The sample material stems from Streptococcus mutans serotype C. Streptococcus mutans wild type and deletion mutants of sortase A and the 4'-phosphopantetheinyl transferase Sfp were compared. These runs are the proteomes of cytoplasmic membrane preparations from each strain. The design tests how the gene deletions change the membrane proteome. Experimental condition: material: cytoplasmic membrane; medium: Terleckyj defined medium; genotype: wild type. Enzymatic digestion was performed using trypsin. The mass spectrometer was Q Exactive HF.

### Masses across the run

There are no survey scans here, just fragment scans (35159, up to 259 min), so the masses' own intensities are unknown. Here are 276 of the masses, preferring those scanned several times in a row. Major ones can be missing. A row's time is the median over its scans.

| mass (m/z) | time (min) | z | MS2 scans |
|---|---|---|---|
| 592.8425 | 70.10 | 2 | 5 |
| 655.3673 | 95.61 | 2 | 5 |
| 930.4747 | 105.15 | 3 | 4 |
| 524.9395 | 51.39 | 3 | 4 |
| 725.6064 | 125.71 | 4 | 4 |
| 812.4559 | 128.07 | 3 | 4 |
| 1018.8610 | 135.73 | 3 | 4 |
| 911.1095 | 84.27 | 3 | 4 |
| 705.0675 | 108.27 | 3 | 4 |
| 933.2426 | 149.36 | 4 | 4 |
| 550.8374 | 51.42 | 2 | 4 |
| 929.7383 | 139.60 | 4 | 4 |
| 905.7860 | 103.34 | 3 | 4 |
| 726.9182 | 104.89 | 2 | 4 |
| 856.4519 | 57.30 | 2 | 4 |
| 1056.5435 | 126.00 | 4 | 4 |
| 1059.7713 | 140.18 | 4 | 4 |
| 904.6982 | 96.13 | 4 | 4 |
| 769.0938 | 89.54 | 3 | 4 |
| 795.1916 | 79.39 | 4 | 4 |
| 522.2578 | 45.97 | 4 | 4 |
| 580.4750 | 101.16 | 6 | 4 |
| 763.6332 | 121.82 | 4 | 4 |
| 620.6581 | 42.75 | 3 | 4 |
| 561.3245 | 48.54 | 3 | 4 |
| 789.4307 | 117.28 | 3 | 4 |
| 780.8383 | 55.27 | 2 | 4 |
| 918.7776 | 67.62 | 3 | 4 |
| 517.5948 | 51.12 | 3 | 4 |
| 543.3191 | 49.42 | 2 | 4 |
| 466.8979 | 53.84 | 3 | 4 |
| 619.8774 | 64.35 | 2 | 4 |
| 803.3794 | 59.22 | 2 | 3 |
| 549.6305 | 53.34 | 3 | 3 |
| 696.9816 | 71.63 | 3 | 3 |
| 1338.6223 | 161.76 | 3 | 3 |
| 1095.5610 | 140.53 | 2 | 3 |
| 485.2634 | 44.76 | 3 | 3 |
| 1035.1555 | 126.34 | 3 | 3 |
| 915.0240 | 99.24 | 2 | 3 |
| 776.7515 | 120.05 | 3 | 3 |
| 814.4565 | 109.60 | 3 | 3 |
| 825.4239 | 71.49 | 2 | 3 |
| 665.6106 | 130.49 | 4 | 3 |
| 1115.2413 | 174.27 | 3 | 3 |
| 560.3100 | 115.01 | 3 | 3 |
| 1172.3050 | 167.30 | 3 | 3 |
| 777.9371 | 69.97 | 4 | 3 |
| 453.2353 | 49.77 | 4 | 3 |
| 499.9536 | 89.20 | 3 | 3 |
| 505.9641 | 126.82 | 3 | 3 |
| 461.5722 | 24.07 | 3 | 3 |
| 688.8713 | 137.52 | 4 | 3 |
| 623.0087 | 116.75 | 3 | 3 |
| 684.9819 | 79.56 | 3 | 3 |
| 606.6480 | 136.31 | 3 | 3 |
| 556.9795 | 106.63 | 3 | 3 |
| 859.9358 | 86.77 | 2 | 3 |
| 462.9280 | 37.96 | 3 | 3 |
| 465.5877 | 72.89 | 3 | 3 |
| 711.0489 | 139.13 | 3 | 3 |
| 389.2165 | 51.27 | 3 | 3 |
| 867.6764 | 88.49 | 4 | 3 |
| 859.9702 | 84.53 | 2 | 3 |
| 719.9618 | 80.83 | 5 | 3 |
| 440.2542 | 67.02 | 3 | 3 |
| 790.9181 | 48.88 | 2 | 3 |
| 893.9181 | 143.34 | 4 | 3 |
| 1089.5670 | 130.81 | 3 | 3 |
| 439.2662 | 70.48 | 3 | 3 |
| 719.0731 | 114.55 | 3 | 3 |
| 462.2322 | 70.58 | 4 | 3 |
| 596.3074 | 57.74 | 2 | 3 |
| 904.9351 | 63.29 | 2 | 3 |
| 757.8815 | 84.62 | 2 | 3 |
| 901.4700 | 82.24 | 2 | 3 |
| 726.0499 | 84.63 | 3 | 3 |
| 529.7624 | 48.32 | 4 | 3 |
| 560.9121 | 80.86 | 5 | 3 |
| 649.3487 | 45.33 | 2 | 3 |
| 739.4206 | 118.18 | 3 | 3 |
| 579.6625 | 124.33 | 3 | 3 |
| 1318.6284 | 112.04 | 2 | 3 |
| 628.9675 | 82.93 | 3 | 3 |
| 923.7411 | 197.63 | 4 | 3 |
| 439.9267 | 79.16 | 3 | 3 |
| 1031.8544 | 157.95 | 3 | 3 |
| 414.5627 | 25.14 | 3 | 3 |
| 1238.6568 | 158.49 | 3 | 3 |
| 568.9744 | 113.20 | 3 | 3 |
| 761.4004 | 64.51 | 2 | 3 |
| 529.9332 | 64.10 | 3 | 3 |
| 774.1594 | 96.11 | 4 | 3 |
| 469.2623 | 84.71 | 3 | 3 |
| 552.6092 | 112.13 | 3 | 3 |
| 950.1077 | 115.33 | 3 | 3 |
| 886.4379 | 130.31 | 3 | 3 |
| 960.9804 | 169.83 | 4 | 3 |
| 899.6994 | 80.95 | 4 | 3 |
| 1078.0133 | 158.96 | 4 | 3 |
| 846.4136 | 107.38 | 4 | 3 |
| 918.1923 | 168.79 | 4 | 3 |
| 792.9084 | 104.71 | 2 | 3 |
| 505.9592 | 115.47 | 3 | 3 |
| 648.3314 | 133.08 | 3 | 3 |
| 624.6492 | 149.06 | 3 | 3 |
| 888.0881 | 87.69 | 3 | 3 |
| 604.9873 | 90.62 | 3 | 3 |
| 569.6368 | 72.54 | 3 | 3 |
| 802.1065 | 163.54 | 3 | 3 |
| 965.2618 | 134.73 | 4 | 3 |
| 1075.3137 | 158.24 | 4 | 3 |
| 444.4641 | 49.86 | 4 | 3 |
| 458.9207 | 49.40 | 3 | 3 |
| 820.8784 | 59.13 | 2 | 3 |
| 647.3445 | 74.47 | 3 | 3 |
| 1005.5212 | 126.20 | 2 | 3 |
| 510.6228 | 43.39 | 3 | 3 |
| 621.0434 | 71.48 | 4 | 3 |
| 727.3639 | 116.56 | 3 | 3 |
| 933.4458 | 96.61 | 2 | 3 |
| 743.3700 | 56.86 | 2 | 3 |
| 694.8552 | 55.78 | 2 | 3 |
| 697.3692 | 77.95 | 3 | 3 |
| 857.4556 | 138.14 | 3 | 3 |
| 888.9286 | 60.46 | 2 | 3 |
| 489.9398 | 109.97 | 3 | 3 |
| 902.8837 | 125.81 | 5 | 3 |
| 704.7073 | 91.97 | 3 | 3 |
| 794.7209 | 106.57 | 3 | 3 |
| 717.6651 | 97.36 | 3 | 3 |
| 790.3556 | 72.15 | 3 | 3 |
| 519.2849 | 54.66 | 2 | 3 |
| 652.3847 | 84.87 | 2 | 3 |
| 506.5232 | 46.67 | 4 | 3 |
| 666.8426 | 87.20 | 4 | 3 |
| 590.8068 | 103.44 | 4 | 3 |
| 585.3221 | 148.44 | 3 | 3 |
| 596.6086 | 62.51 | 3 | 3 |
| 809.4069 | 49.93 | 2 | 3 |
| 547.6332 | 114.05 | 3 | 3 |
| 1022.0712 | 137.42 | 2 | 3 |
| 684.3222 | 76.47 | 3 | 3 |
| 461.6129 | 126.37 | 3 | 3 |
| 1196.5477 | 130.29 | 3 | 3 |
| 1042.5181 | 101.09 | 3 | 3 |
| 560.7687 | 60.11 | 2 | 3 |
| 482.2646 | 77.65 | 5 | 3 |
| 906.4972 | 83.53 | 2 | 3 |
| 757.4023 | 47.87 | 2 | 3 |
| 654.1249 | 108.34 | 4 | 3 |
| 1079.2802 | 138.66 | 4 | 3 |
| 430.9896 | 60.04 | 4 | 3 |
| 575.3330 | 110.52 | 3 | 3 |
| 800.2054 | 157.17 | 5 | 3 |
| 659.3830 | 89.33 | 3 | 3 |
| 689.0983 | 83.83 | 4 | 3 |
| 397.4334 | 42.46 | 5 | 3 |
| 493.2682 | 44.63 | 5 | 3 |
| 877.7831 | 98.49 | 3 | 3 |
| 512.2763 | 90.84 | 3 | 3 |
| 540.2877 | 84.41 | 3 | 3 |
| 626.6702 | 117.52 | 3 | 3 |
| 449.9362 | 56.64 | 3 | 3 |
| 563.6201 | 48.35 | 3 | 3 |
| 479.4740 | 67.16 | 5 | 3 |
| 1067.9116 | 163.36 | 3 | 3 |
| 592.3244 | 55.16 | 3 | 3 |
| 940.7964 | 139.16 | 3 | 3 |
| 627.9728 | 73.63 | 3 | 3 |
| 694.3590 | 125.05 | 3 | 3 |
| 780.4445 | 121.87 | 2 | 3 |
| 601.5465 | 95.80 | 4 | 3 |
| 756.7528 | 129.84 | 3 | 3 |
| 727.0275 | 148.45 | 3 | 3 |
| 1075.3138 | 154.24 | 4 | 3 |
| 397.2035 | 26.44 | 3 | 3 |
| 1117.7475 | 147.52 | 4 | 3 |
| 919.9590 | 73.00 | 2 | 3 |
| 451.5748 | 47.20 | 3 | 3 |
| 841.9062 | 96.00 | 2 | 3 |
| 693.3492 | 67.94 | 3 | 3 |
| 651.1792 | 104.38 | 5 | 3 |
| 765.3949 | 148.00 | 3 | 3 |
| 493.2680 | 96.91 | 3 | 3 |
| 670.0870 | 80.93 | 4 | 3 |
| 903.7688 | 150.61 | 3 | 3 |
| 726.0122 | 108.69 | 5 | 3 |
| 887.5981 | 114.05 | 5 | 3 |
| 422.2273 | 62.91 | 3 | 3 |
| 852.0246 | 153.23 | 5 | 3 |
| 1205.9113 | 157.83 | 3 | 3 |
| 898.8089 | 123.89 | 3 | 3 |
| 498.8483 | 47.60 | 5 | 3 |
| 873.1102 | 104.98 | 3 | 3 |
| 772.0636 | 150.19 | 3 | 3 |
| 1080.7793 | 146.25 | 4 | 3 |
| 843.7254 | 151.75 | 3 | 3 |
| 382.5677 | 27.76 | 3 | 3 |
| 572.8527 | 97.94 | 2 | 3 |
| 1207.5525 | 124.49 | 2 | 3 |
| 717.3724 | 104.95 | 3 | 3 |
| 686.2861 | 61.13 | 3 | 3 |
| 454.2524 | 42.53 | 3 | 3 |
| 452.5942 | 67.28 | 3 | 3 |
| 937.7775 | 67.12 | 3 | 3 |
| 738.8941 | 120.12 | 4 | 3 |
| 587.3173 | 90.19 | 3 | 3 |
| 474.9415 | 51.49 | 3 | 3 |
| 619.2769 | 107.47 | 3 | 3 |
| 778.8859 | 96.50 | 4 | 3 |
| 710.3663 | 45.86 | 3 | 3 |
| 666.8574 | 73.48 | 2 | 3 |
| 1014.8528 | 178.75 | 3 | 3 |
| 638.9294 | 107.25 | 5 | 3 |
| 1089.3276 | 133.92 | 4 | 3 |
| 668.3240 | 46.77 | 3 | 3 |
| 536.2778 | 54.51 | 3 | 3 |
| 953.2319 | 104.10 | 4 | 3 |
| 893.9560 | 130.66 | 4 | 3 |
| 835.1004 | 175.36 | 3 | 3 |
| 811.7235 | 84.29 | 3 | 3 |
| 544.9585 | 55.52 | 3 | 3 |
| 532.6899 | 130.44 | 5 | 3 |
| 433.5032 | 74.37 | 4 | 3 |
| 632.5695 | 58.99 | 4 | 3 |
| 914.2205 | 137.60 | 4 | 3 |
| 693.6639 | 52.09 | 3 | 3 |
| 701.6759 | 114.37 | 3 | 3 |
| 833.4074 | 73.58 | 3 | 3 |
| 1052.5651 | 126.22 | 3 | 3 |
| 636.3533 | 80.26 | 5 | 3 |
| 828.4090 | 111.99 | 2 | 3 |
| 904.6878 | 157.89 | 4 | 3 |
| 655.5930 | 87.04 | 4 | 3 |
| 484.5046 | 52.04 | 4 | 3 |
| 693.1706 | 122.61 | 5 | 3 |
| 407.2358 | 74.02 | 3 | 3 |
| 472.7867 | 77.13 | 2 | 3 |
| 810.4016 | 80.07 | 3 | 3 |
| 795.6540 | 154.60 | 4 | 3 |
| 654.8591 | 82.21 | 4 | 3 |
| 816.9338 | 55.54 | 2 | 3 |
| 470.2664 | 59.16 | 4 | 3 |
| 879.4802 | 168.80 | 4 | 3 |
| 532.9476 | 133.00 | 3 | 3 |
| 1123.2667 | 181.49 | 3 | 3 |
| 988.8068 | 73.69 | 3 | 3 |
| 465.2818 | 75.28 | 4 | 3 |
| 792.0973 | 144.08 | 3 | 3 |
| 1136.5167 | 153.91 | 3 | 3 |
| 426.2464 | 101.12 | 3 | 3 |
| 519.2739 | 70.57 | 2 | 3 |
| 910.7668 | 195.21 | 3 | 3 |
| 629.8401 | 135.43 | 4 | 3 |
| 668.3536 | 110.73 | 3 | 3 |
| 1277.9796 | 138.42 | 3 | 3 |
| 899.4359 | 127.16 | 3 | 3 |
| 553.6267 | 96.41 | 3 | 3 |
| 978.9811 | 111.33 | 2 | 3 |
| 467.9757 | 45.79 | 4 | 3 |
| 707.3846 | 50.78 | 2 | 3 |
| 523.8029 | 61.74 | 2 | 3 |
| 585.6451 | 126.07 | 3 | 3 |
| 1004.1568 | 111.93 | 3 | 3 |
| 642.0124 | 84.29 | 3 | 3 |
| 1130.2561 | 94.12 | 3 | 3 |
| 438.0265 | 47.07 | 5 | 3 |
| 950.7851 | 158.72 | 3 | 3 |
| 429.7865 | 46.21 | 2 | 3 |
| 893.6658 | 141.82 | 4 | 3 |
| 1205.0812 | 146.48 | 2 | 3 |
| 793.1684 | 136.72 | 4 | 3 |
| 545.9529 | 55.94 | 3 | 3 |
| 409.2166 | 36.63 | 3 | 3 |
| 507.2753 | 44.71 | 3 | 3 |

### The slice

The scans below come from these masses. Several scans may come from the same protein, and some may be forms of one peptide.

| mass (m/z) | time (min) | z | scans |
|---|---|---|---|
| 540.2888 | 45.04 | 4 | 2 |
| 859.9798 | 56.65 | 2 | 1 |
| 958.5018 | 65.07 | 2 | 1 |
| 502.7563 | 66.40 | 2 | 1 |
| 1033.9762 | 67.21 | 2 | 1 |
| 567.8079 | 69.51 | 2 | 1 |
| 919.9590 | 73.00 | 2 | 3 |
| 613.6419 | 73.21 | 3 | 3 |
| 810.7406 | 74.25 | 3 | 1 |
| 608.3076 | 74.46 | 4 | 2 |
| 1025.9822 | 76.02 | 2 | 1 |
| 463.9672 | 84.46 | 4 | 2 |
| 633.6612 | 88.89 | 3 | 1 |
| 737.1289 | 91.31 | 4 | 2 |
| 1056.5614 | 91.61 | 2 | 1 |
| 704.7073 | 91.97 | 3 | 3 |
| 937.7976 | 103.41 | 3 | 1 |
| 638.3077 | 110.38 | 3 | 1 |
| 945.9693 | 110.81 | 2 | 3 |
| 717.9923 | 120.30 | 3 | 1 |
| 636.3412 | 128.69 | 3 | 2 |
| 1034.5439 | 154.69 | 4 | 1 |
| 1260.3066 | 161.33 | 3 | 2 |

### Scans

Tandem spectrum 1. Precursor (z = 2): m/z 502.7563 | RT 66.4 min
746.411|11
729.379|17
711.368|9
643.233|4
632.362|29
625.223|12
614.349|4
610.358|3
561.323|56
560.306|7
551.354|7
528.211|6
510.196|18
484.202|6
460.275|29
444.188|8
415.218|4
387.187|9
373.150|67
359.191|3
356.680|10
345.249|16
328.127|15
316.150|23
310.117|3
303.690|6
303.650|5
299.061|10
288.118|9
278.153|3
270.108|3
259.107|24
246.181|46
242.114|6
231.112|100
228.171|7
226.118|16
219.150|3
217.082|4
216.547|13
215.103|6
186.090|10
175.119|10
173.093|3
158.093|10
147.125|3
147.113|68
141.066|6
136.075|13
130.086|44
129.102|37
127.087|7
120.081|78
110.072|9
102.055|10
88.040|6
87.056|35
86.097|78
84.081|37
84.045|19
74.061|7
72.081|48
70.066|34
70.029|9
Fragment annotation: 147.113 -> y1 +K, 246.181 -> y2 +V, 345.249 -> y3 +V, 460.275 -> y4 +D, 561.323 -> y5 +T, 632.362 -> y6 +A, 259.107 -> b2 +(-17.03)-QF, 373.150 -> b3 +N, 444.188 -> b4 +A, 129.102 -> y1-H2O, 130.086 -> y1-NH3, 228.171 -> y2-H2O, 614.349 -> y6-H2O, 729.379 -> y7-NH3, 528.211 -> b5-NH3, 643.233 -> b6-NH3, 84.045 -> a1, 231.112 -> a2, 173.093 -> int AT, 215.103 -> int DV, 217.082 -> int TD, 270.108 -> int ATD-H2O, 288.118 -> int ATD, 316.150 -> int TDV, 387.187 -> int ATDV, 415.218 -> int TDVV, 72.081 -> immonium V, 74.061 -> immonium T, 84.081 -> immonium K-NH3, 87.056 -> immonium N, 88.040 -> immonium D, 120.081 -> immonium F
Suggested sequence: (-17.03)-QFNATDVVK [0.99]
From: Phosphoglucomutase (IGS65_002860, A0AAX1K4R5)

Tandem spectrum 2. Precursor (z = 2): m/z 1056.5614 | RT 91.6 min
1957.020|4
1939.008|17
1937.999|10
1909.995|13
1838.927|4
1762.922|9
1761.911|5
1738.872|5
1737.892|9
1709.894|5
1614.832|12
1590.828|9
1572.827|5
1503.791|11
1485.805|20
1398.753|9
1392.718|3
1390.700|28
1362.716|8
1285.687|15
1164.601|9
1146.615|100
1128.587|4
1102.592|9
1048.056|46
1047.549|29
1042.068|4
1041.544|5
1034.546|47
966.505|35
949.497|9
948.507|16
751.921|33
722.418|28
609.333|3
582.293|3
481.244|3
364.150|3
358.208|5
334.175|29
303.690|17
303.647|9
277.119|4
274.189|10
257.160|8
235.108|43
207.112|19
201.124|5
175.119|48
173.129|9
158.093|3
Fragment annotation: 175.119 -> y1 +R, 274.189 -> y2 +V, 609.333 -> y5 +SFT, 722.418 -> y6 +L, 948.507 -> y8 +PE, 1146.615 -> y10 +PT, 751.921 -> y13^2 +SLR, 235.108 -> b2 +AY, 334.175 -> b3 +V, 481.244 -> b4 +F, 966.505 -> b8, 1164.601 -> b10 +PT, 1390.700 -> b12 +PE, 1503.791 -> b13 +L, 1590.828 -> b14 +S, 1737.892 -> b15 +F, 1838.927 -> b16 +T, 1937.999 -> b17 +V, 158.093 -> y1-NH3, 257.160 -> y2-NH3, 358.208 -> y3-NH3, 1285.687 -> y11-NH3, 1485.805 -> y13-NH3, 1614.832 -> y14-NH3, 1761.911 -> y15-NH3, 207.112 -> a2, 1709.894 -> a15, 1909.995 -> a17, 1047.549 -> parent-H2O^2, 1048.056 -> parent-NH3^2, 173.129 -> int SL-CO, 201.124 -> int SL, 277.119 -> int FE, 364.150 -> int FES, 1762.922 -> y15-NH3 13C, 1939.008 -> b17 13C
Suggested sequence: AYVFESLRPTPELSFTVR [0.99]
From: Phosphoglucomutase (IGS65_002860, A0AAX1K4R5)

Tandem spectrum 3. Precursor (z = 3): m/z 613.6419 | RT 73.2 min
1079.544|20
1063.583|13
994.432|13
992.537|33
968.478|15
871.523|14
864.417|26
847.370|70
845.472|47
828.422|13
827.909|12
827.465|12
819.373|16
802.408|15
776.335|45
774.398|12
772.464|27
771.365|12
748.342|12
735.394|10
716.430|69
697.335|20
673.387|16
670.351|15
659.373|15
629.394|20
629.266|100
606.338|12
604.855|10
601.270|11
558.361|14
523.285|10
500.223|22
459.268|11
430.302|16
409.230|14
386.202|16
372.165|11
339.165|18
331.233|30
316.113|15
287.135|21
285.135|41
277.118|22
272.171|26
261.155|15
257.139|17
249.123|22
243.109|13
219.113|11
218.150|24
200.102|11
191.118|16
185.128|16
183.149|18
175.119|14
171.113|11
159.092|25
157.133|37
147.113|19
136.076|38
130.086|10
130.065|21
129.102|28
Fragment annotation: 147.113 -> y1 +K, 218.150 -> y2 +A, 331.233 -> y3 +L, 430.302 -> y4 +V, 558.361 -> y5 +Q, 629.394 -> y6 +A, 716.430 -> y7 +S, 845.472 -> y8 +E, 992.537 -> y9 +F, 1063.583 -> y10 +A, 670.351 -> y12^2 +EF, 285.135 -> b2 +HF, 372.165 -> b3 +S, 500.223 -> b4 +Q, 629.266 -> b5 +E, 776.335 -> b6 +F, 847.370 -> b7 +A, 994.432 -> b8 +F, 129.102 -> y1-H2O, 130.086 -> y1-NH3, 827.465 -> y8-H2O, 523.285 -> y10-H2O^2, 257.139 -> a2, 601.270 -> a5, 748.342 -> a6, 819.373 -> a7, 191.118 -> int FA-CO, 200.102 -> int AQ, 219.113 -> int FA, 249.123 -> int EF-CO, 277.118 -> int EF, 287.135 -> int SAQ, 386.202 -> int SAQV
Suggested sequence: HFSQEFAFESAQVLAK [0.99]
From: Phosphoglucomutase (IGS65_002860, A0AAX1K4R5)
Further peaks fit a co-eluting peptide: AIIDEAFSKEEFAAAAR, charge 3, m/z 613.65; its peaks: 175.119 -> y1, 185.128 -> b2, 459.268 -> y5, 606.338 -> y6, 864.417 -> y8, 1079.544 -> y10

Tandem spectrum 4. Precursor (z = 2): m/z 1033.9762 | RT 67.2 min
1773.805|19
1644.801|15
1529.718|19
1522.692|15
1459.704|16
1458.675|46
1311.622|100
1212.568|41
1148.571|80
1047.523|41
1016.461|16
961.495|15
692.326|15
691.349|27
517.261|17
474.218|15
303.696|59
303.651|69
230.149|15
Fragment annotation: 1212.568 -> y11, 1522.692 -> y13 +FY, 230.149 -> b2 +TK, 474.218 -> b4 +ED, 692.326 -> b6 +AF, 691.349 -> y7-CH4SO, 1047.523 -> y10-CH4SO, 1148.571 -> y11-CH4SO, 1311.622 -> y12-CH4SO, 1773.805 -> y16-CH4SO
Suggested sequence: TKEDAFYTNLEFGTAGM(+15.99)R [0.90]
From: Phosphoglucomutase (IGS65_002860, A0AAX1K4R5)

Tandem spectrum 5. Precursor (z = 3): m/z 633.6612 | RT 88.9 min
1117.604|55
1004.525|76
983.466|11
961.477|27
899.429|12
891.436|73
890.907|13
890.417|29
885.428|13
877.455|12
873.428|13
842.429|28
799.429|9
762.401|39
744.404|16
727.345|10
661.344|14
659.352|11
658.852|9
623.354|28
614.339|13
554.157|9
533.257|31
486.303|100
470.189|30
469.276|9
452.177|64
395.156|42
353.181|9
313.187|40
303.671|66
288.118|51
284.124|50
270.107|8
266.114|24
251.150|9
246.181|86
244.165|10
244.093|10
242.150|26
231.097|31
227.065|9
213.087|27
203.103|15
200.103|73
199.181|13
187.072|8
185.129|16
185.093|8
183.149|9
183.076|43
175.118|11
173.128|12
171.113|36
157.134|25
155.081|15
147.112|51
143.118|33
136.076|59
Fragment annotation: 147.112 -> y1 +K, 246.181 -> y2 +V, 533.257 -> y5 +GDD, 661.344 -> y6 +K, 762.401 -> y7 +T, 891.436 -> y8 +E, 1004.525 -> y9 +I, 1117.604 -> y10 +L, 658.852 -> y12^2 +AQ, 183.076 -> b2 +(-17.03)-QA, 284.124 -> b3 +T, 470.189 -> b5 +EG, 873.428 -> y8-H2O, 614.339 -> y11-H2O^2, 799.429 -> y15-H2O^2, 266.114 -> b3-H2O, 395.156 -> b4-H2O, 452.177 -> b5-H2O, 155.081 -> a2, 143.118 -> int GL-CO, 157.134 -> int LA-CO, 171.113 -> int GL, 185.129 -> int LA, 187.072 -> int EG, 200.103 -> int AQ, 203.103 -> int TE-CO, 213.087 -> int TE-H2O, 231.097 -> int TE, 242.150 -> int QL, 270.107 -> int TEG-H2O, 288.118 -> int TEG, 313.187 -> int LAQ, 659.352 -> y12^2 13C
Suggested sequence: (-17.03)-QATEGLAQLIETKGDDVK [0.99]
From: Phosphoglucomutase (IGS65_002860, A0AAX1K4R5)

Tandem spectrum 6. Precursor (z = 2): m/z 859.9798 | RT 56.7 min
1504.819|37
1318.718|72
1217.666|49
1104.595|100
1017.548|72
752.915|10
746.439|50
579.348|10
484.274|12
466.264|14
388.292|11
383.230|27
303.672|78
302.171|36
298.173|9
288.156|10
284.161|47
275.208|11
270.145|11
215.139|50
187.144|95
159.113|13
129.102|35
Fragment annotation: 275.208 -> y2 +KK, 388.292 -> y3 +I, 746.439 -> y7, 1017.548 -> y10 +GVD, 1104.595 -> y11 +S, 1217.666 -> y12 +L, 1318.718 -> y13 +T, 1504.819 -> y15 +SV, 752.915 -> y15^2, 215.139 -> b2 +TI, 302.171 -> b3 +S, 129.102 -> y1-H2O, 284.161 -> b3-H2O, 383.230 -> b4-H2O, 484.274 -> b5-H2O, 187.144 -> a2, 270.145 -> int SVT-H2O, 288.156 -> int SVT
Suggested sequence: TISVTLSGVDGATEIKK [0.99]
From: Phosphoglucomutase (IGS65_002860, A0AAX1K4R5)

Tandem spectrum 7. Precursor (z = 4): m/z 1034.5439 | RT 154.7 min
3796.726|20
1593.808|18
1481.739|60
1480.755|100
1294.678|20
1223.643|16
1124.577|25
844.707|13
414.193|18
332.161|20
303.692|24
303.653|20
Fragment annotation: nothing assigned
Suggested sequence: no confident match

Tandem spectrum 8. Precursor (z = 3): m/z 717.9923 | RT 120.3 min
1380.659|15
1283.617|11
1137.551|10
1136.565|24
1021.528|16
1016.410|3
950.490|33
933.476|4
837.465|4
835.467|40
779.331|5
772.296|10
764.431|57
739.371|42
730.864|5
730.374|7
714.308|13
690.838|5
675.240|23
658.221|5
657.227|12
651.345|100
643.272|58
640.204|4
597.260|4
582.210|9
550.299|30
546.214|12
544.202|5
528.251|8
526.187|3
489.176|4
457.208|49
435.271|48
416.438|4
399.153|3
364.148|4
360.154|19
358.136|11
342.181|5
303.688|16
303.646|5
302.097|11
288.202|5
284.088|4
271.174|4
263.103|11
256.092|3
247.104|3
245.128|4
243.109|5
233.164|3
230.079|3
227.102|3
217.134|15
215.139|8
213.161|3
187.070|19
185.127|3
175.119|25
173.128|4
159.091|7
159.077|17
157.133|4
Fragment annotation: 175.119 -> y1 +R, 288.202 -> y2 +I, 435.271 -> y3 +F, 550.299 -> y4 +D, 651.345 -> y5 +T, 764.431 -> y6 +L, 835.467 -> y7 +A, 950.490 -> y8 +D, 1021.528 -> y9 +A, 1136.565 -> y10 +D, 1283.617 -> y11 +F, 1380.659 -> y12 +P, 690.838 -> y12^2, 739.371 -> y13^2 +P, 187.070 -> b2 +GE, 302.097 -> b3 +D, 544.202 -> b6 +GGQ, 675.240 -> b7 +M, 772.296 -> b8 +P, 1016.410 -> b10 +PF, 271.174 -> y2-NH3, 933.476 -> y8-NH3, 730.374 -> y13-H2O^2, 730.864 -> y13-NH3^2, 284.088 -> b3-H2O, 526.187 -> b6-H2O, 657.227 -> b7-H2O, 658.221 -> b7-NH3, 159.077 -> a2, 157.133 -> int AL-CO, 185.127 -> int AL, 215.139 -> int LT, 217.134 -> int PF-CO, 230.079 -> int DGG, 243.109 -> int GGQ, 245.128 -> int PF, 263.103 -> int FD, 342.181 -> int PPF, 358.136 -> int DGGQ, 360.154 -> int PFD, 364.148 -> int TDF, 457.208 -> int PPFD, 643.272 -> int PPFDAD
Suggested sequence: GEDGGQMPPFDADALTDFIR [0.99]
From: Phosphoglucomutase (IGS65_002860, A0AAX1K4R5)

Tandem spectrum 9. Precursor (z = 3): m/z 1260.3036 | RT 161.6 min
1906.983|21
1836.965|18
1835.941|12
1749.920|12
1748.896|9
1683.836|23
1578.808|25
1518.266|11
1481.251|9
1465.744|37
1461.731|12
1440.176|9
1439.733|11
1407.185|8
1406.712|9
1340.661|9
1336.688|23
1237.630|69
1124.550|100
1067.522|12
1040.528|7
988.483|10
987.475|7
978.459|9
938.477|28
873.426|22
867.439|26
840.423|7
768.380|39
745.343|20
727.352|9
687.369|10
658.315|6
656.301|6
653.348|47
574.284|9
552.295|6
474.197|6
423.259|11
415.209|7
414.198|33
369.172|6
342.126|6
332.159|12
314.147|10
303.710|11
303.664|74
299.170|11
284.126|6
Fragment annotation: nothing assigned
Suggested sequence: no confident match

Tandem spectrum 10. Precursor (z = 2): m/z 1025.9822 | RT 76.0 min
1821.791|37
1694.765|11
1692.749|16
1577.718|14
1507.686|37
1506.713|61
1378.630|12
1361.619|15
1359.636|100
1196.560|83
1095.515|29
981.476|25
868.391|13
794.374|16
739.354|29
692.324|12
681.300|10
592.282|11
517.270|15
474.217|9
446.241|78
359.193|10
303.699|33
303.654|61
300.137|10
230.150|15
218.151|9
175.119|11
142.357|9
Compared with scan 4, this peptide measures about 15.99 Da lighter. The peaks in common include scan 4's b2, b4 and b6. Shifted by that mass: scan 4's y11 to 1196.560, y13 to 1506.713.
Fragment annotation: 175.119 -> y1 +R, 592.282 -> y6, 739.354 -> y7 +F, 868.391 -> y8 +E, 981.476 -> y9 +L, 1095.515 -> y10 +N, 1196.560 -> y11 +T, 1359.636 -> y12 +Y, 1506.713 -> y13 +F, 1577.718 -> y14 +A, 1692.749 -> y15 +D, 1821.791 -> y16 +E, 230.150 -> b2 +TK, 359.193 -> b3 +E, 474.217 -> b4 +D, 692.324 -> b6 +AF
Suggested sequence: TKEDAFYTNLEFGTAGMR [0.99]
From: Phosphoglucomutase (IGS65_002860, A0AAX1K4R5)

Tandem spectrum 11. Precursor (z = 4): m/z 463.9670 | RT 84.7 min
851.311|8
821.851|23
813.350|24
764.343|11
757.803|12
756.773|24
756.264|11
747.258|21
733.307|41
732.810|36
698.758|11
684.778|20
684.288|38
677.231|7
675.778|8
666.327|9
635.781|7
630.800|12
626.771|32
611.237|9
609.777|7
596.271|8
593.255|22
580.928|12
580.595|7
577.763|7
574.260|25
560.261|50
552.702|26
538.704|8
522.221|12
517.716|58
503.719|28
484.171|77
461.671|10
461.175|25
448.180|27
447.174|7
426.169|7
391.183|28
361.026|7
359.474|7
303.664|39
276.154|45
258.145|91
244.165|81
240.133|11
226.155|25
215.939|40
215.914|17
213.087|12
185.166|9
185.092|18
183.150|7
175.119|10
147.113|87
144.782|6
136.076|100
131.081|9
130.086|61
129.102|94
Fragment annotation: 147.113 -> y1 +K, 276.154 -> y2 +E, 391.183 -> y3 +D, 522.221 -> y4 +M, 593.255 -> y5 +A, 764.343 -> y12^2, 821.851 -> y13^2 +D, 580.595 -> y14^3 +P, 517.716 -> b8^2, 574.260 -> b9^2 +L, 630.800 -> b10^2 +L, 666.327 -> b11^2 +A, 129.102 -> y1-H2O, 130.086 -> y1-NH3, 258.145 -> y2-H2O, 813.350 -> y13-NH3^2, 183.150 -> a2, 136.076 -> immonium Y, 580.928 -> y14^3 13C
Suggested sequence: LPDYLHQELLAMDEK plus a calcium ion in place of two protons (+37.947 Da), site not determined [0.90]
From: Phosphoglucomutase (IGS65_002860, A0AAX1K4R5)

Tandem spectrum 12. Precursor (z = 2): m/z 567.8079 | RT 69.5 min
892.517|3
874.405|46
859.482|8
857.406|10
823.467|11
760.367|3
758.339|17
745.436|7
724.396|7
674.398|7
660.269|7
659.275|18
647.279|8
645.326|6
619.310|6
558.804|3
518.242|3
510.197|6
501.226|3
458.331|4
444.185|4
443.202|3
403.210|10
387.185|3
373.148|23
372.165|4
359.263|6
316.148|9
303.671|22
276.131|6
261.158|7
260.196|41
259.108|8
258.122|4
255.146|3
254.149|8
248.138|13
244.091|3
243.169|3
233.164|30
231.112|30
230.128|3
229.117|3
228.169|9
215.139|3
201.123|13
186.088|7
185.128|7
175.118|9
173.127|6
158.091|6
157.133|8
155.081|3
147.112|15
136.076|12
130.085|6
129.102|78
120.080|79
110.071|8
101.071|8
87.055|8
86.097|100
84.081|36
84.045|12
Fragment annotation: 260.196 -> y2 +KL, 359.263 -> y3 +V, 458.331 -> y4 +V, 674.398 -> y6 +TD, 745.436 -> y7 +A, 859.482 -> y8 +N, 276.131 -> b2 +QF, 243.169 -> y2-NH3, 258.122 -> b2-H2O, 259.108 -> b2-NH3, 372.165 -> b3-H2O, 373.148 -> b3-NH3, 443.202 -> b4-H2O, 444.185 -> b4-NH3, 659.275 -> b6-H2O, 758.339 -> b7-H2O, 857.406 -> b8-H2O, 101.071 -> a1, 248.138 -> a2, 558.804 -> parent-H2O^2, 158.091 -> int NA-CO, 186.088 -> int NA, 228.169 -> int VK, 316.148 -> int TDV, 387.185 -> int ATDV, 84.045 -> immonium Q-NH3, 84.081 -> immonium K-NH3, 86.097 -> immonium L/I, 87.055 -> immonium N, 120.080 -> immonium F
Suggested sequence: QFNATDVVKL [0.99]
From: Phosphoglucomutase (IGS65_002860, A0AAX1K4R5)

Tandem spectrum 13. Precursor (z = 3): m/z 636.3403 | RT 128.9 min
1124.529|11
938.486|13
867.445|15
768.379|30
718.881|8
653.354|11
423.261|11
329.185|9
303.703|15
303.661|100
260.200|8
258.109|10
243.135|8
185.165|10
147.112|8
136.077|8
Fragment annotation: nothing assigned
Suggested sequence: no reliable match

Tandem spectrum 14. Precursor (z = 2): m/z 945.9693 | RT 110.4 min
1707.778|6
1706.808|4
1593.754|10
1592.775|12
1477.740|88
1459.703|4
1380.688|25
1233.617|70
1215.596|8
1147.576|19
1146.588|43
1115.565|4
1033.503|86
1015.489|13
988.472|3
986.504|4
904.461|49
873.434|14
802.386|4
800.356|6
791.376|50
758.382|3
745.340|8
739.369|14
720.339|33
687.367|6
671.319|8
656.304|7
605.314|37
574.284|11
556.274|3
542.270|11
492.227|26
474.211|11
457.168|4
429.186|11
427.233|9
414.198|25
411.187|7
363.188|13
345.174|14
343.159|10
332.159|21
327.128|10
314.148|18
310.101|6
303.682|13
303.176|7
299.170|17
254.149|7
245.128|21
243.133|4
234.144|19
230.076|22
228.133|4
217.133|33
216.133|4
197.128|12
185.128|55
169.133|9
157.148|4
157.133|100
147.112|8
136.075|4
Fragment annotation: 147.112 -> y1 +K, 234.144 -> y2 +S, 363.188 -> y3 +E, 492.227 -> y4 +E, 605.314 -> y5 +L, 720.339 -> y6 +D, 791.376 -> y7 +A, 904.461 -> y8 +L, 1033.503 -> y9 +E, 1146.588 -> y10 +I, 1233.617 -> y11 +S, 1380.688 -> y12 +F, 1477.740 -> y13 +P, 739.369 -> y13^2, 1592.775 -> y14 +D, 1706.808 -> y15 +N, 185.128 -> b2 +AI, 299.170 -> b3 +N, 414.198 -> b4 +D, 216.133 -> y2-H2O, 345.174 -> y3-H2O, 1015.489 -> y9-H2O, 157.133 -> a2, 217.133 -> int PF-CO, 228.133 -> int IN, 230.076 -> int ND, 243.133 -> int IE, 245.128 -> int PF, 314.148 -> int PFS-H2O, 327.128 -> int NDP, 332.159 -> int PFS, 343.159 -> int IND, 574.284 -> int PFSIE, 687.367 -> int PFSIEL
Suggested sequence: AINDPFSIELADLEESK [0.99]
From: Phosphoglucomutase (IGS65_002860, A0AAX1K4R5)

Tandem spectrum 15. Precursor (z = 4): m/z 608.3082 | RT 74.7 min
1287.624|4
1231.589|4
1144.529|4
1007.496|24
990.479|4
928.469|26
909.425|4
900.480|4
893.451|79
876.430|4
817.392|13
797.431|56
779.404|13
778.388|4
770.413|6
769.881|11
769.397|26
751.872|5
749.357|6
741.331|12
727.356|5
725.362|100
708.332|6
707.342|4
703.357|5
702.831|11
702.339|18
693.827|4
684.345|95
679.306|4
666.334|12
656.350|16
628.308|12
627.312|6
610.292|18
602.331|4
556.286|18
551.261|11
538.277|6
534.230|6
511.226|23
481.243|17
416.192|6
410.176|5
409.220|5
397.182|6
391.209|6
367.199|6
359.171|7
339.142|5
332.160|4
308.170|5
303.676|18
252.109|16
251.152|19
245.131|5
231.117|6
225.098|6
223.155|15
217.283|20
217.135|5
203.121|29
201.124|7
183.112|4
Fragment annotation: 367.199 -> y3 +GYK, 481.243 -> y4 +N, 628.308 -> y5 +F, 725.362 -> y6 +P, 893.451 -> y8 +PA, 1007.496 -> y9 +N, 1231.589 -> y11 +SH, 702.339 -> y13^2 +TA, 751.872 -> y14^2 +V, 817.392 -> y15^2 +M, 727.356 -> y21^3, 251.152 -> b2 +HL, 308.170 -> b3 +G, 409.220 -> b4 +T, 556.286 -> b5 +F, 684.345 -> b7 +AG, 797.431 -> b8 +I, 928.469 -> b9 +M, 708.332 -> y6-NH3, 876.430 -> y8-NH3, 990.479 -> y9-NH3, 693.827 -> y13-NH3^2, 391.209 -> b4-H2O, 538.277 -> b5-H2O, 666.334 -> b7-H2O, 703.357 -> b14-H2O^2, 223.155 -> a2, 656.350 -> a7, 900.480 -> a9, 183.112 -> int VT-H2O, 201.124 -> int VT, 203.121 -> int MV-CO, 217.135 -> int IM-CO, 225.098 -> int SH, 231.117 -> int MV, 245.131 -> int IM, 252.109 -> int HN, 339.142 -> int SHN, 359.171 -> int PFN, 397.182 -> int TASH, 410.176 -> int ASHN, 416.192 -> int PFNG
Suggested sequence: HLGTFAGIMVTASHNPAPFNGYK [0.99]
From: Phosphoglucomutase (IGS65_002860, A0AAX1K4R5)

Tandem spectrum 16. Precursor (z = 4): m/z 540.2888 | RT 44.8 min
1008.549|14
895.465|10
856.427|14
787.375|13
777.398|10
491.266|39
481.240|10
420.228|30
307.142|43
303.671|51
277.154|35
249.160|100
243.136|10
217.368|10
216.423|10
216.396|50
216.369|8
Fragment annotation: 307.142 -> y2 +C(+57.02)K, 420.228 -> y3 +L, 491.266 -> y4 +A, 777.398 -> y7 +TNA, 277.154 -> b2 +YI, 856.427 -> y8-H2O, 249.160 -> a2, 243.136 -> int LE
Suggested sequence: YILEAHKTAGSLPTNAALC(+57.02)K [0.90]
From: Phosphoglucomutase (IGS65_002860, A0AAX1K4R5)

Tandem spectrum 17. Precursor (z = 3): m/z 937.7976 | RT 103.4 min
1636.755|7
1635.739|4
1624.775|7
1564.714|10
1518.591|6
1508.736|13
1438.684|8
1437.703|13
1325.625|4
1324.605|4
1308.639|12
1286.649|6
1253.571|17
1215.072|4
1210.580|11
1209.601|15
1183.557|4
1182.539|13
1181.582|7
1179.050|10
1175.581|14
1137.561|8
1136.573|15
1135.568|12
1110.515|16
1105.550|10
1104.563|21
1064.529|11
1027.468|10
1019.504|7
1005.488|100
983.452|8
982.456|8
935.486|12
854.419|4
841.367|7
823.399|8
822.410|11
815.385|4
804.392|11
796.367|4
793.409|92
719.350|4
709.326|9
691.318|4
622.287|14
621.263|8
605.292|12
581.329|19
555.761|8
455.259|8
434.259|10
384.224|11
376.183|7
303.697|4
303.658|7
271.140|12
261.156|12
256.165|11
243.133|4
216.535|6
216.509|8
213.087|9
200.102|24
Fragment annotation: 434.259 -> y4, 581.329 -> y5 +F, 793.409 -> y7 +PD, 1005.488 -> y9 +PD, 1104.563 -> y10 +V, 1175.581 -> y11 +A, 1179.050 -> y22^2, 256.165 -> b3 +ALA, 384.224 -> b4 +Q, 455.259 -> b5 +A, 796.367 -> b8 +GFD(+21.98), 982.456 -> b10 +SV, 1110.515 -> b11 +Q, 1209.601 -> b12 +V, 1308.639 -> b13 +V, 1437.703 -> b14 +E, 1508.736 -> b15 +A, 1286.649 -> y12-NH3, 200.102 -> int AQ, 213.087 -> int PD, 271.140 -> int AQA, 983.452 -> b10 13C
Suggested sequence: ALAQAGFDSVQVVEAQAVPDPDFSTVK with a sodium ion in place of a proton (+21.982 Da) (unlocalised) [0.90]
From: Phosphoglucomutase (IGS65_002860, A0AAX1K4R5)

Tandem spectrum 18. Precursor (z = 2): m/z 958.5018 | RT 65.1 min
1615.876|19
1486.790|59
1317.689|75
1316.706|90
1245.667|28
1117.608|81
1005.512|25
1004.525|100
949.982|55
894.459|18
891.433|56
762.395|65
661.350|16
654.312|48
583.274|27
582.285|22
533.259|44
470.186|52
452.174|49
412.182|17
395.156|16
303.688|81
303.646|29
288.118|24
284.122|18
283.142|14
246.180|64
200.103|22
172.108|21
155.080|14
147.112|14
Against scan 5, this peptide measures about 17.03 Da heavier. Recurring here: that scan's y1, y2, y5, y6, y7, y8, y9 and y10. Shifted by that mass: scan 5's b2 to 200.103.
Fragment annotation: 147.112 -> y1 +K, 246.180 -> y2 +V, 533.259 -> y5 +GDD, 661.350 -> y6 +K, 762.395 -> y7 +T, 891.433 -> y8 +E, 1004.525 -> y9 +I, 1117.608 -> y10 +L, 1245.667 -> y11 +Q, 1316.706 -> y12 +A, 1486.790 -> y14 +GL, 1615.876 -> y15 +E, 894.459 -> y17^2 +AT, 200.103 -> b2 +QA, 283.142 -> b3-H2O, 284.122 -> b3-NH3, 412.182 -> b4-H2O, 470.186 -> b5-NH3, 582.285 -> b6-H2O, 583.274 -> b6-NH3, 654.312 -> b7-NH3, 172.108 -> a2, 949.982 -> parent-NH3^2, 288.118 -> int TEG
Suggested sequence: QATEGLAQLIETKGDDVK [0.99]
From: Phosphoglucomutase (IGS65_002860, A0AAX1K4R5)

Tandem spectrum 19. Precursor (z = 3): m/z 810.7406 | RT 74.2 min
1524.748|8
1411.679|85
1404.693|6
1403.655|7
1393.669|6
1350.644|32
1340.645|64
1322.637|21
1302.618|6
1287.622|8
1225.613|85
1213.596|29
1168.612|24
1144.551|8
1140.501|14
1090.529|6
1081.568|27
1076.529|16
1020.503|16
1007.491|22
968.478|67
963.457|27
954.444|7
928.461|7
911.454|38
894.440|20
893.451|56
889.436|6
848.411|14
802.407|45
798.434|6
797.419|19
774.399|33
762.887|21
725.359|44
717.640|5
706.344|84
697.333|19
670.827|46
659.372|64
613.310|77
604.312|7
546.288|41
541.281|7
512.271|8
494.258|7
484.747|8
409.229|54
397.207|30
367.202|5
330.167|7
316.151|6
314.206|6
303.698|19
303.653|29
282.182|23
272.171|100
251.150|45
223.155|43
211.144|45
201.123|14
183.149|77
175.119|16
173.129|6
Same neutral mass as scan 15, in a different charge state and at about the same time. Shared peaks include scan 15's b2, b8, b9, y3, y6, y8 and y9.
Fragment annotation: 367.202 -> y3 +GYK, 725.359 -> y6 +PFN, 893.451 -> y8 +PA, 1007.491 -> y9 +N, 1144.551 -> y10 +H, 1302.618 -> y12 +AS, 1403.655 -> y13 +T, 1090.529 -> y21^2, 251.150 -> b2 +HL, 797.419 -> b8, 928.461 -> b9 +M, 223.155 -> a2
Suggested sequence: HLGTFAGIMVTASHNPAPFNGYK [0.90]
From: Phosphoglucomutase (IGS65_002860, A0AAX1K4R5)

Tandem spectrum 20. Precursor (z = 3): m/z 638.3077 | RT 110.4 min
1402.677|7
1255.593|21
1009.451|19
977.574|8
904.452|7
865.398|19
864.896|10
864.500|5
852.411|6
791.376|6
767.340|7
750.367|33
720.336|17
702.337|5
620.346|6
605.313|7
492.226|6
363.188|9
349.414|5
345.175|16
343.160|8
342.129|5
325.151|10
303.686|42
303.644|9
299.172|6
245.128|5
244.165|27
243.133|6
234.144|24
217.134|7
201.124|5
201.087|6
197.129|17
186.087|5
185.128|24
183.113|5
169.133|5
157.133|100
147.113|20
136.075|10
Relative to scan 14, the neutral mass is about 21.98 Da heavier. Recurring here: that scan's y1, y2, y3, y4, y5, y6, y7 and y8. Moved by the same mass, divided by the ion's charge: that scan's y11 to 1255.593, y12 to 1402.677, y13^2 to 750.367.
Fragment annotation: 147.113 -> y1 +K, 234.144 -> y2 +S, 363.188 -> y3 +E, 492.226 -> y4 +E, 605.313 -> y5 +L, 720.336 -> y6 +D, 791.376 -> y7 +A, 904.452 -> y8 +L, 1255.593 -> y11 +SIE(+21.98), 1402.677 -> y12 +F, 750.367 -> y13^2 +P, 864.896 -> y15^2 +ND, 185.128 -> b2 +AI, 299.172 -> b3 +N, 1009.451 -> b9, 345.175 -> y3-H2O, 702.337 -> y6-H2O, 157.133 -> a2, 183.113 -> int SI-H2O, 201.124 -> int SI, 217.134 -> int PF-CO, 243.133 -> int LE, 245.128 -> int PF, 343.160 -> int IND, 865.398 -> y15^2 13C
Suggested sequence: AINDPFSIELADLEESK + a sodium ion in place of a proton (+21.982 Da) (site open) [0.90]
From: Phosphoglucomutase (IGS65_002860, A0AAX1K4R5)

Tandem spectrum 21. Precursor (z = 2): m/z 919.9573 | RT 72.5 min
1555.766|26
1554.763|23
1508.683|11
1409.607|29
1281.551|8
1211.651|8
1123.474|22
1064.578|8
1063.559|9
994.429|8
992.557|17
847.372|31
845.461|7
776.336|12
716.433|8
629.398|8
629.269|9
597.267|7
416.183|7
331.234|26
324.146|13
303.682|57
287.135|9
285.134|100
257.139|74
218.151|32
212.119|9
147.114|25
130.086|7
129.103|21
The same neutral mass as scan 3, at another charge. The peaks in common include that scan's y1, y2, y3, y6, y7, y8, y9 and y10.
Fragment annotation: 147.114 -> y1 +K, 218.151 -> y2 +A, 331.234 -> y3 +L, 629.398 -> y6 +AQV, 716.433 -> y7 +S, 845.461 -> y8 +E, 992.557 -> y9 +F, 1063.559 -> y10 +A, 1554.763 -> y14, 285.134 -> b2 +HF, 629.269 -> b5 +SQE, 776.336 -> b6 +F, 847.372 -> b7 +A, 994.429 -> b8 +F, 1123.474 -> b9 +E, 1281.551 -> b11 +SA, 1409.607 -> b12 +Q, 1508.683 -> b13 +V, 129.103 -> y1-H2O, 130.086 -> y1-NH3, 257.139 -> a2, 287.135 -> int SAQ, 1555.766 -> y14 13C
Suggested sequence: HFSQEFAFESAQVLAK [0.99]
From: Phosphoglucomutase (IGS65_002860, A0AAX1K4R5)

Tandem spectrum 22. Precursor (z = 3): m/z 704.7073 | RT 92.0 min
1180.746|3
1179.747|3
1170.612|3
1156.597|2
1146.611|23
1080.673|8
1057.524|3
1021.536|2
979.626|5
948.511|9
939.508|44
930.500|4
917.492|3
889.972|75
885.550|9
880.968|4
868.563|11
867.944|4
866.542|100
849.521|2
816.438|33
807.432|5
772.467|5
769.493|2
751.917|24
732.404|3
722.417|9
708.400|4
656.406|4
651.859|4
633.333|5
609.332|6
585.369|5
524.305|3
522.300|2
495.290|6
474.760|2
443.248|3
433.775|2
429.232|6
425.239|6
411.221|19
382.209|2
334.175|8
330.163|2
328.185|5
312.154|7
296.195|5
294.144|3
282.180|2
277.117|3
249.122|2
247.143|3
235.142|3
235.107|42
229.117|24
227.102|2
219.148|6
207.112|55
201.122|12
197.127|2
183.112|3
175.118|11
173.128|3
Same neutral mass as scan 2, in a different charge state and at about the same time. Shared peaks include scan 2's b2, b3, y1, y5, y6, y8, y10 and y13^2.
Fragment annotation: 175.118 -> y1 +R, 522.300 -> y4 +FTV, 609.332 -> y5 +S, 722.417 -> y6 +L, 948.511 -> y8 +PE, 474.760 -> y8^2, 1146.611 -> y10 +PT, 651.859 -> y11^2 +R, 708.400 -> y12^2 +L, 751.917 -> y13^2 +S, 816.438 -> y14^2 +E, 889.972 -> y15^2 +F, 939.508 -> y16^2 +V, 235.107 -> b2 +AY, 334.175 -> b3 +V, 930.500 -> y8-H2O, 807.432 -> y14-H2O^2, 880.968 -> y15-H2O^2, 207.112 -> a2, 173.128 -> int SL-CO, 183.112 -> int SL-H2O, 201.122 -> int SL, 219.148 -> int VF-CO, 227.102 -> int PE, 247.143 -> int VF, 249.122 -> int FT, 277.117 -> int FE, 312.154 -> int ESL-H2O, 330.163 -> int ESL
Suggested sequence: AYVFESLRPTPELSFTVR [0.99]
From: Phosphoglucomutase (IGS65_002860, A0AAX1K4R5)
Further peaks fit a co-eluting peptide: VEVTIPLAPVTLR, charge 2, m/z 704.43; its peaks: 229.117 -> b2, 328.185 -> b3, 429.232 -> b4, 585.369 -> y5, 656.406 -> y6, 769.493 -> y7, 866.542 -> y8, 979.626 -> y9, 1080.673 -> y10, 1179.747 -> y11

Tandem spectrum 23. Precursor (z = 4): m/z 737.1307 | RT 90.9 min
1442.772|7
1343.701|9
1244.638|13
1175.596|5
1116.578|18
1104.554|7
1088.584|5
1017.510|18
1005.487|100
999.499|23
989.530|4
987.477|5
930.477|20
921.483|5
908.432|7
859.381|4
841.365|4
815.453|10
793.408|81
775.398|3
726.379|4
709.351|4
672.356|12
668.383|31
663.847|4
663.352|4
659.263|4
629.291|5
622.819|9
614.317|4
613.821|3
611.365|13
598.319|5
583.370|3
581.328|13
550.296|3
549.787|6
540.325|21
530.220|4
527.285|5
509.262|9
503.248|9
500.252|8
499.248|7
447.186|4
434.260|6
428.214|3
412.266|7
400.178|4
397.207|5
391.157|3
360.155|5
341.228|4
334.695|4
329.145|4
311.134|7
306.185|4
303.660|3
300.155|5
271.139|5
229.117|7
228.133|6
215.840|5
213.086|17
Relative to scan 17, the neutral mass is about 134.12 Da heavier. The peaks in common include that scan's y4, y5, y7, y9, y10 and y11. Shifted by that mass: that scan's b8 to 930.477 (b9 here), b10 to 1116.578 (b11 here), b11 to 1244.638 (b12 here), b12 to 1343.701 (b13 here), b13 to 1442.772 (b14 here).
Fragment annotation: 434.260 -> y4, 581.328 -> y5 +F, 793.408 -> y7 +PD, 397.207 -> y7^2, 908.432 -> y8 +D, 1005.487 -> y9 +P, 503.248 -> y9^2, 1104.554 -> y10 +V, 1175.596 -> y11 +A, 341.228 -> b3 +RAL, 412.266 -> b4 +A, 540.325 -> b5 +Q, 611.365 -> b6 +A, 306.185 -> b6^2, 668.383 -> b7 +G, 334.695 -> b7^2, 815.453 -> b8 +F, 930.477 -> b9 +D, 1017.510 -> b10 +S, 509.262 -> b10^2, 1116.578 -> b11 +V, 1244.638 -> b12 +Q, 622.819 -> b12^2, 1343.701 -> b13 +V, 672.356 -> b13^2, 1442.772 -> b14 +V, 921.483 -> b18^2, 775.398 -> y7-H2O, 987.477 -> y9-H2O, 999.499 -> b10-H2O, 500.252 -> b10-H2O^2, 549.787 -> b11-H2O^2, 613.821 -> b12-H2O^2, 663.352 -> b13-H2O^2, 663.847 -> b13-NH3^2, 583.370 -> a6, 1088.584 -> a11, 213.086 -> int PD, 228.133 -> int VQ, 229.117 -> int VE, 271.139 -> int AQA, 300.155 -> int VEA, 311.134 -> int EAQ-H2O, 329.145 -> int EAQ, 360.155 -> int PDF, 428.214 -> int VEAQ, 447.186 -> int PDFS, 659.263 -> int PDPDFS, 614.317 -> b12-H2O^2 13C
Suggested sequence: RALAQAGFDSVQVVEAQAVPDPDFSTVK [0.99]
From: Phosphoglucomutase (IGS65_002860, A0AAX1K4R5)

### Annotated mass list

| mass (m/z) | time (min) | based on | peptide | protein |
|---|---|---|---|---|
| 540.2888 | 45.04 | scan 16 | YILEAHKTAGSLPTNAALC(+57.02)K | Phosphoglucomutase (A0AAX1K4R5) |
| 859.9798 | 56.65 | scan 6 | TISVTLSGVDGATEIKK | Phosphoglucomutase (A0AAX1K4R5) |
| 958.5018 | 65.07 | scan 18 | QATEGLAQLIETKGDDVK | Phosphoglucomutase (A0AAX1K4R5) |
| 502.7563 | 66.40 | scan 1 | (-17.03)-QFNATDVVK | Phosphoglucomutase (A0AAX1K4R5) |
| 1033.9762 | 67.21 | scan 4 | TKEDAFYTNLEFGTAGM(+15.99)R | Phosphoglucomutase (A0AAX1K4R5) |
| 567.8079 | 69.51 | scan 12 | QFNATDVVKL | Phosphoglucomutase (A0AAX1K4R5) |
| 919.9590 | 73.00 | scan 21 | HFSQEFAFESAQVLAK | Phosphoglucomutase (A0AAX1K4R5) |
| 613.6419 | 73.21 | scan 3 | HFSQEFAFESAQVLAK | Phosphoglucomutase (A0AAX1K4R5) |
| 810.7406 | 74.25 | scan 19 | HLGTFAGIMVTASHNPAPFNGYK | Phosphoglucomutase (A0AAX1K4R5) |
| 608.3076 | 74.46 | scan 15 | HLGTFAGIMVTASHNPAPFNGYK | Phosphoglucomutase (A0AAX1K4R5) |
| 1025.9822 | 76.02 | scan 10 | TKEDAFYTNLEFGTAGMR | Phosphoglucomutase (A0AAX1K4R5) |
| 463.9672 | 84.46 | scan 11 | LPDYLHQELLAMDEK with a calcium ion in place of two protons (+37.947 Da); the site is not settled | Phosphoglucomutase (A0AAX1K4R5) |
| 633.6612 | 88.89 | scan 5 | (-17.03)-QATEGLAQLIETKGDDVK | Phosphoglucomutase (A0AAX1K4R5) |
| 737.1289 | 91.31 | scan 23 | RALAQAGFDSVQVVEAQAVPDPDFSTVK | Phosphoglucomutase (A0AAX1K4R5) |
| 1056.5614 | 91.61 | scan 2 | AYVFESLRPTPELSFTVR | Phosphoglucomutase (A0AAX1K4R5) |
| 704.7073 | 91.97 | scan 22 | AYVFESLRPTPELSFTVR | Phosphoglucomutase (A0AAX1K4R5) |
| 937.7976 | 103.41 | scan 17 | ALAQAGFDSVQVVEAQAVPDPDFSTVK, carrying a sodium ion in place of a proton (+21.982 Da) at an undetermined site | Phosphoglucomutase (A0AAX1K4R5) |
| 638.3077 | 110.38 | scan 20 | AINDPFSIELADLEESK + a sodium ion in place of a proton (+21.982 Da) (site open) | Phosphoglucomutase (A0AAX1K4R5) |
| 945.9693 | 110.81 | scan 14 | AINDPFSIELADLEESK | Phosphoglucomutase (A0AAX1K4R5) |
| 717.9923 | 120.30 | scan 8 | GEDGGQMPPFDADALTDFIR | Phosphoglucomutase (A0AAX1K4R5) |
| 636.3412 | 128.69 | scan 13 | unlabelled | - |
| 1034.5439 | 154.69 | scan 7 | unlabelled | - |
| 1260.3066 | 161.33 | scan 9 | unlabelled | - |

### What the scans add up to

- Scans 1, 2, 3, 4, 5, 6, 8, 10, 11, 12, 14, 15, 16, 17, 18, 19, 20, 21, 22 and 23: 14 peptides of Phosphoglucomutase (IGS65_002860, A0AAX1K4R5). These scans cover residues 16-48, 65-82, 94-109, 114-154, 157-193, 247-274, 335-354, 458-474 and 486-495 of its 571 residues.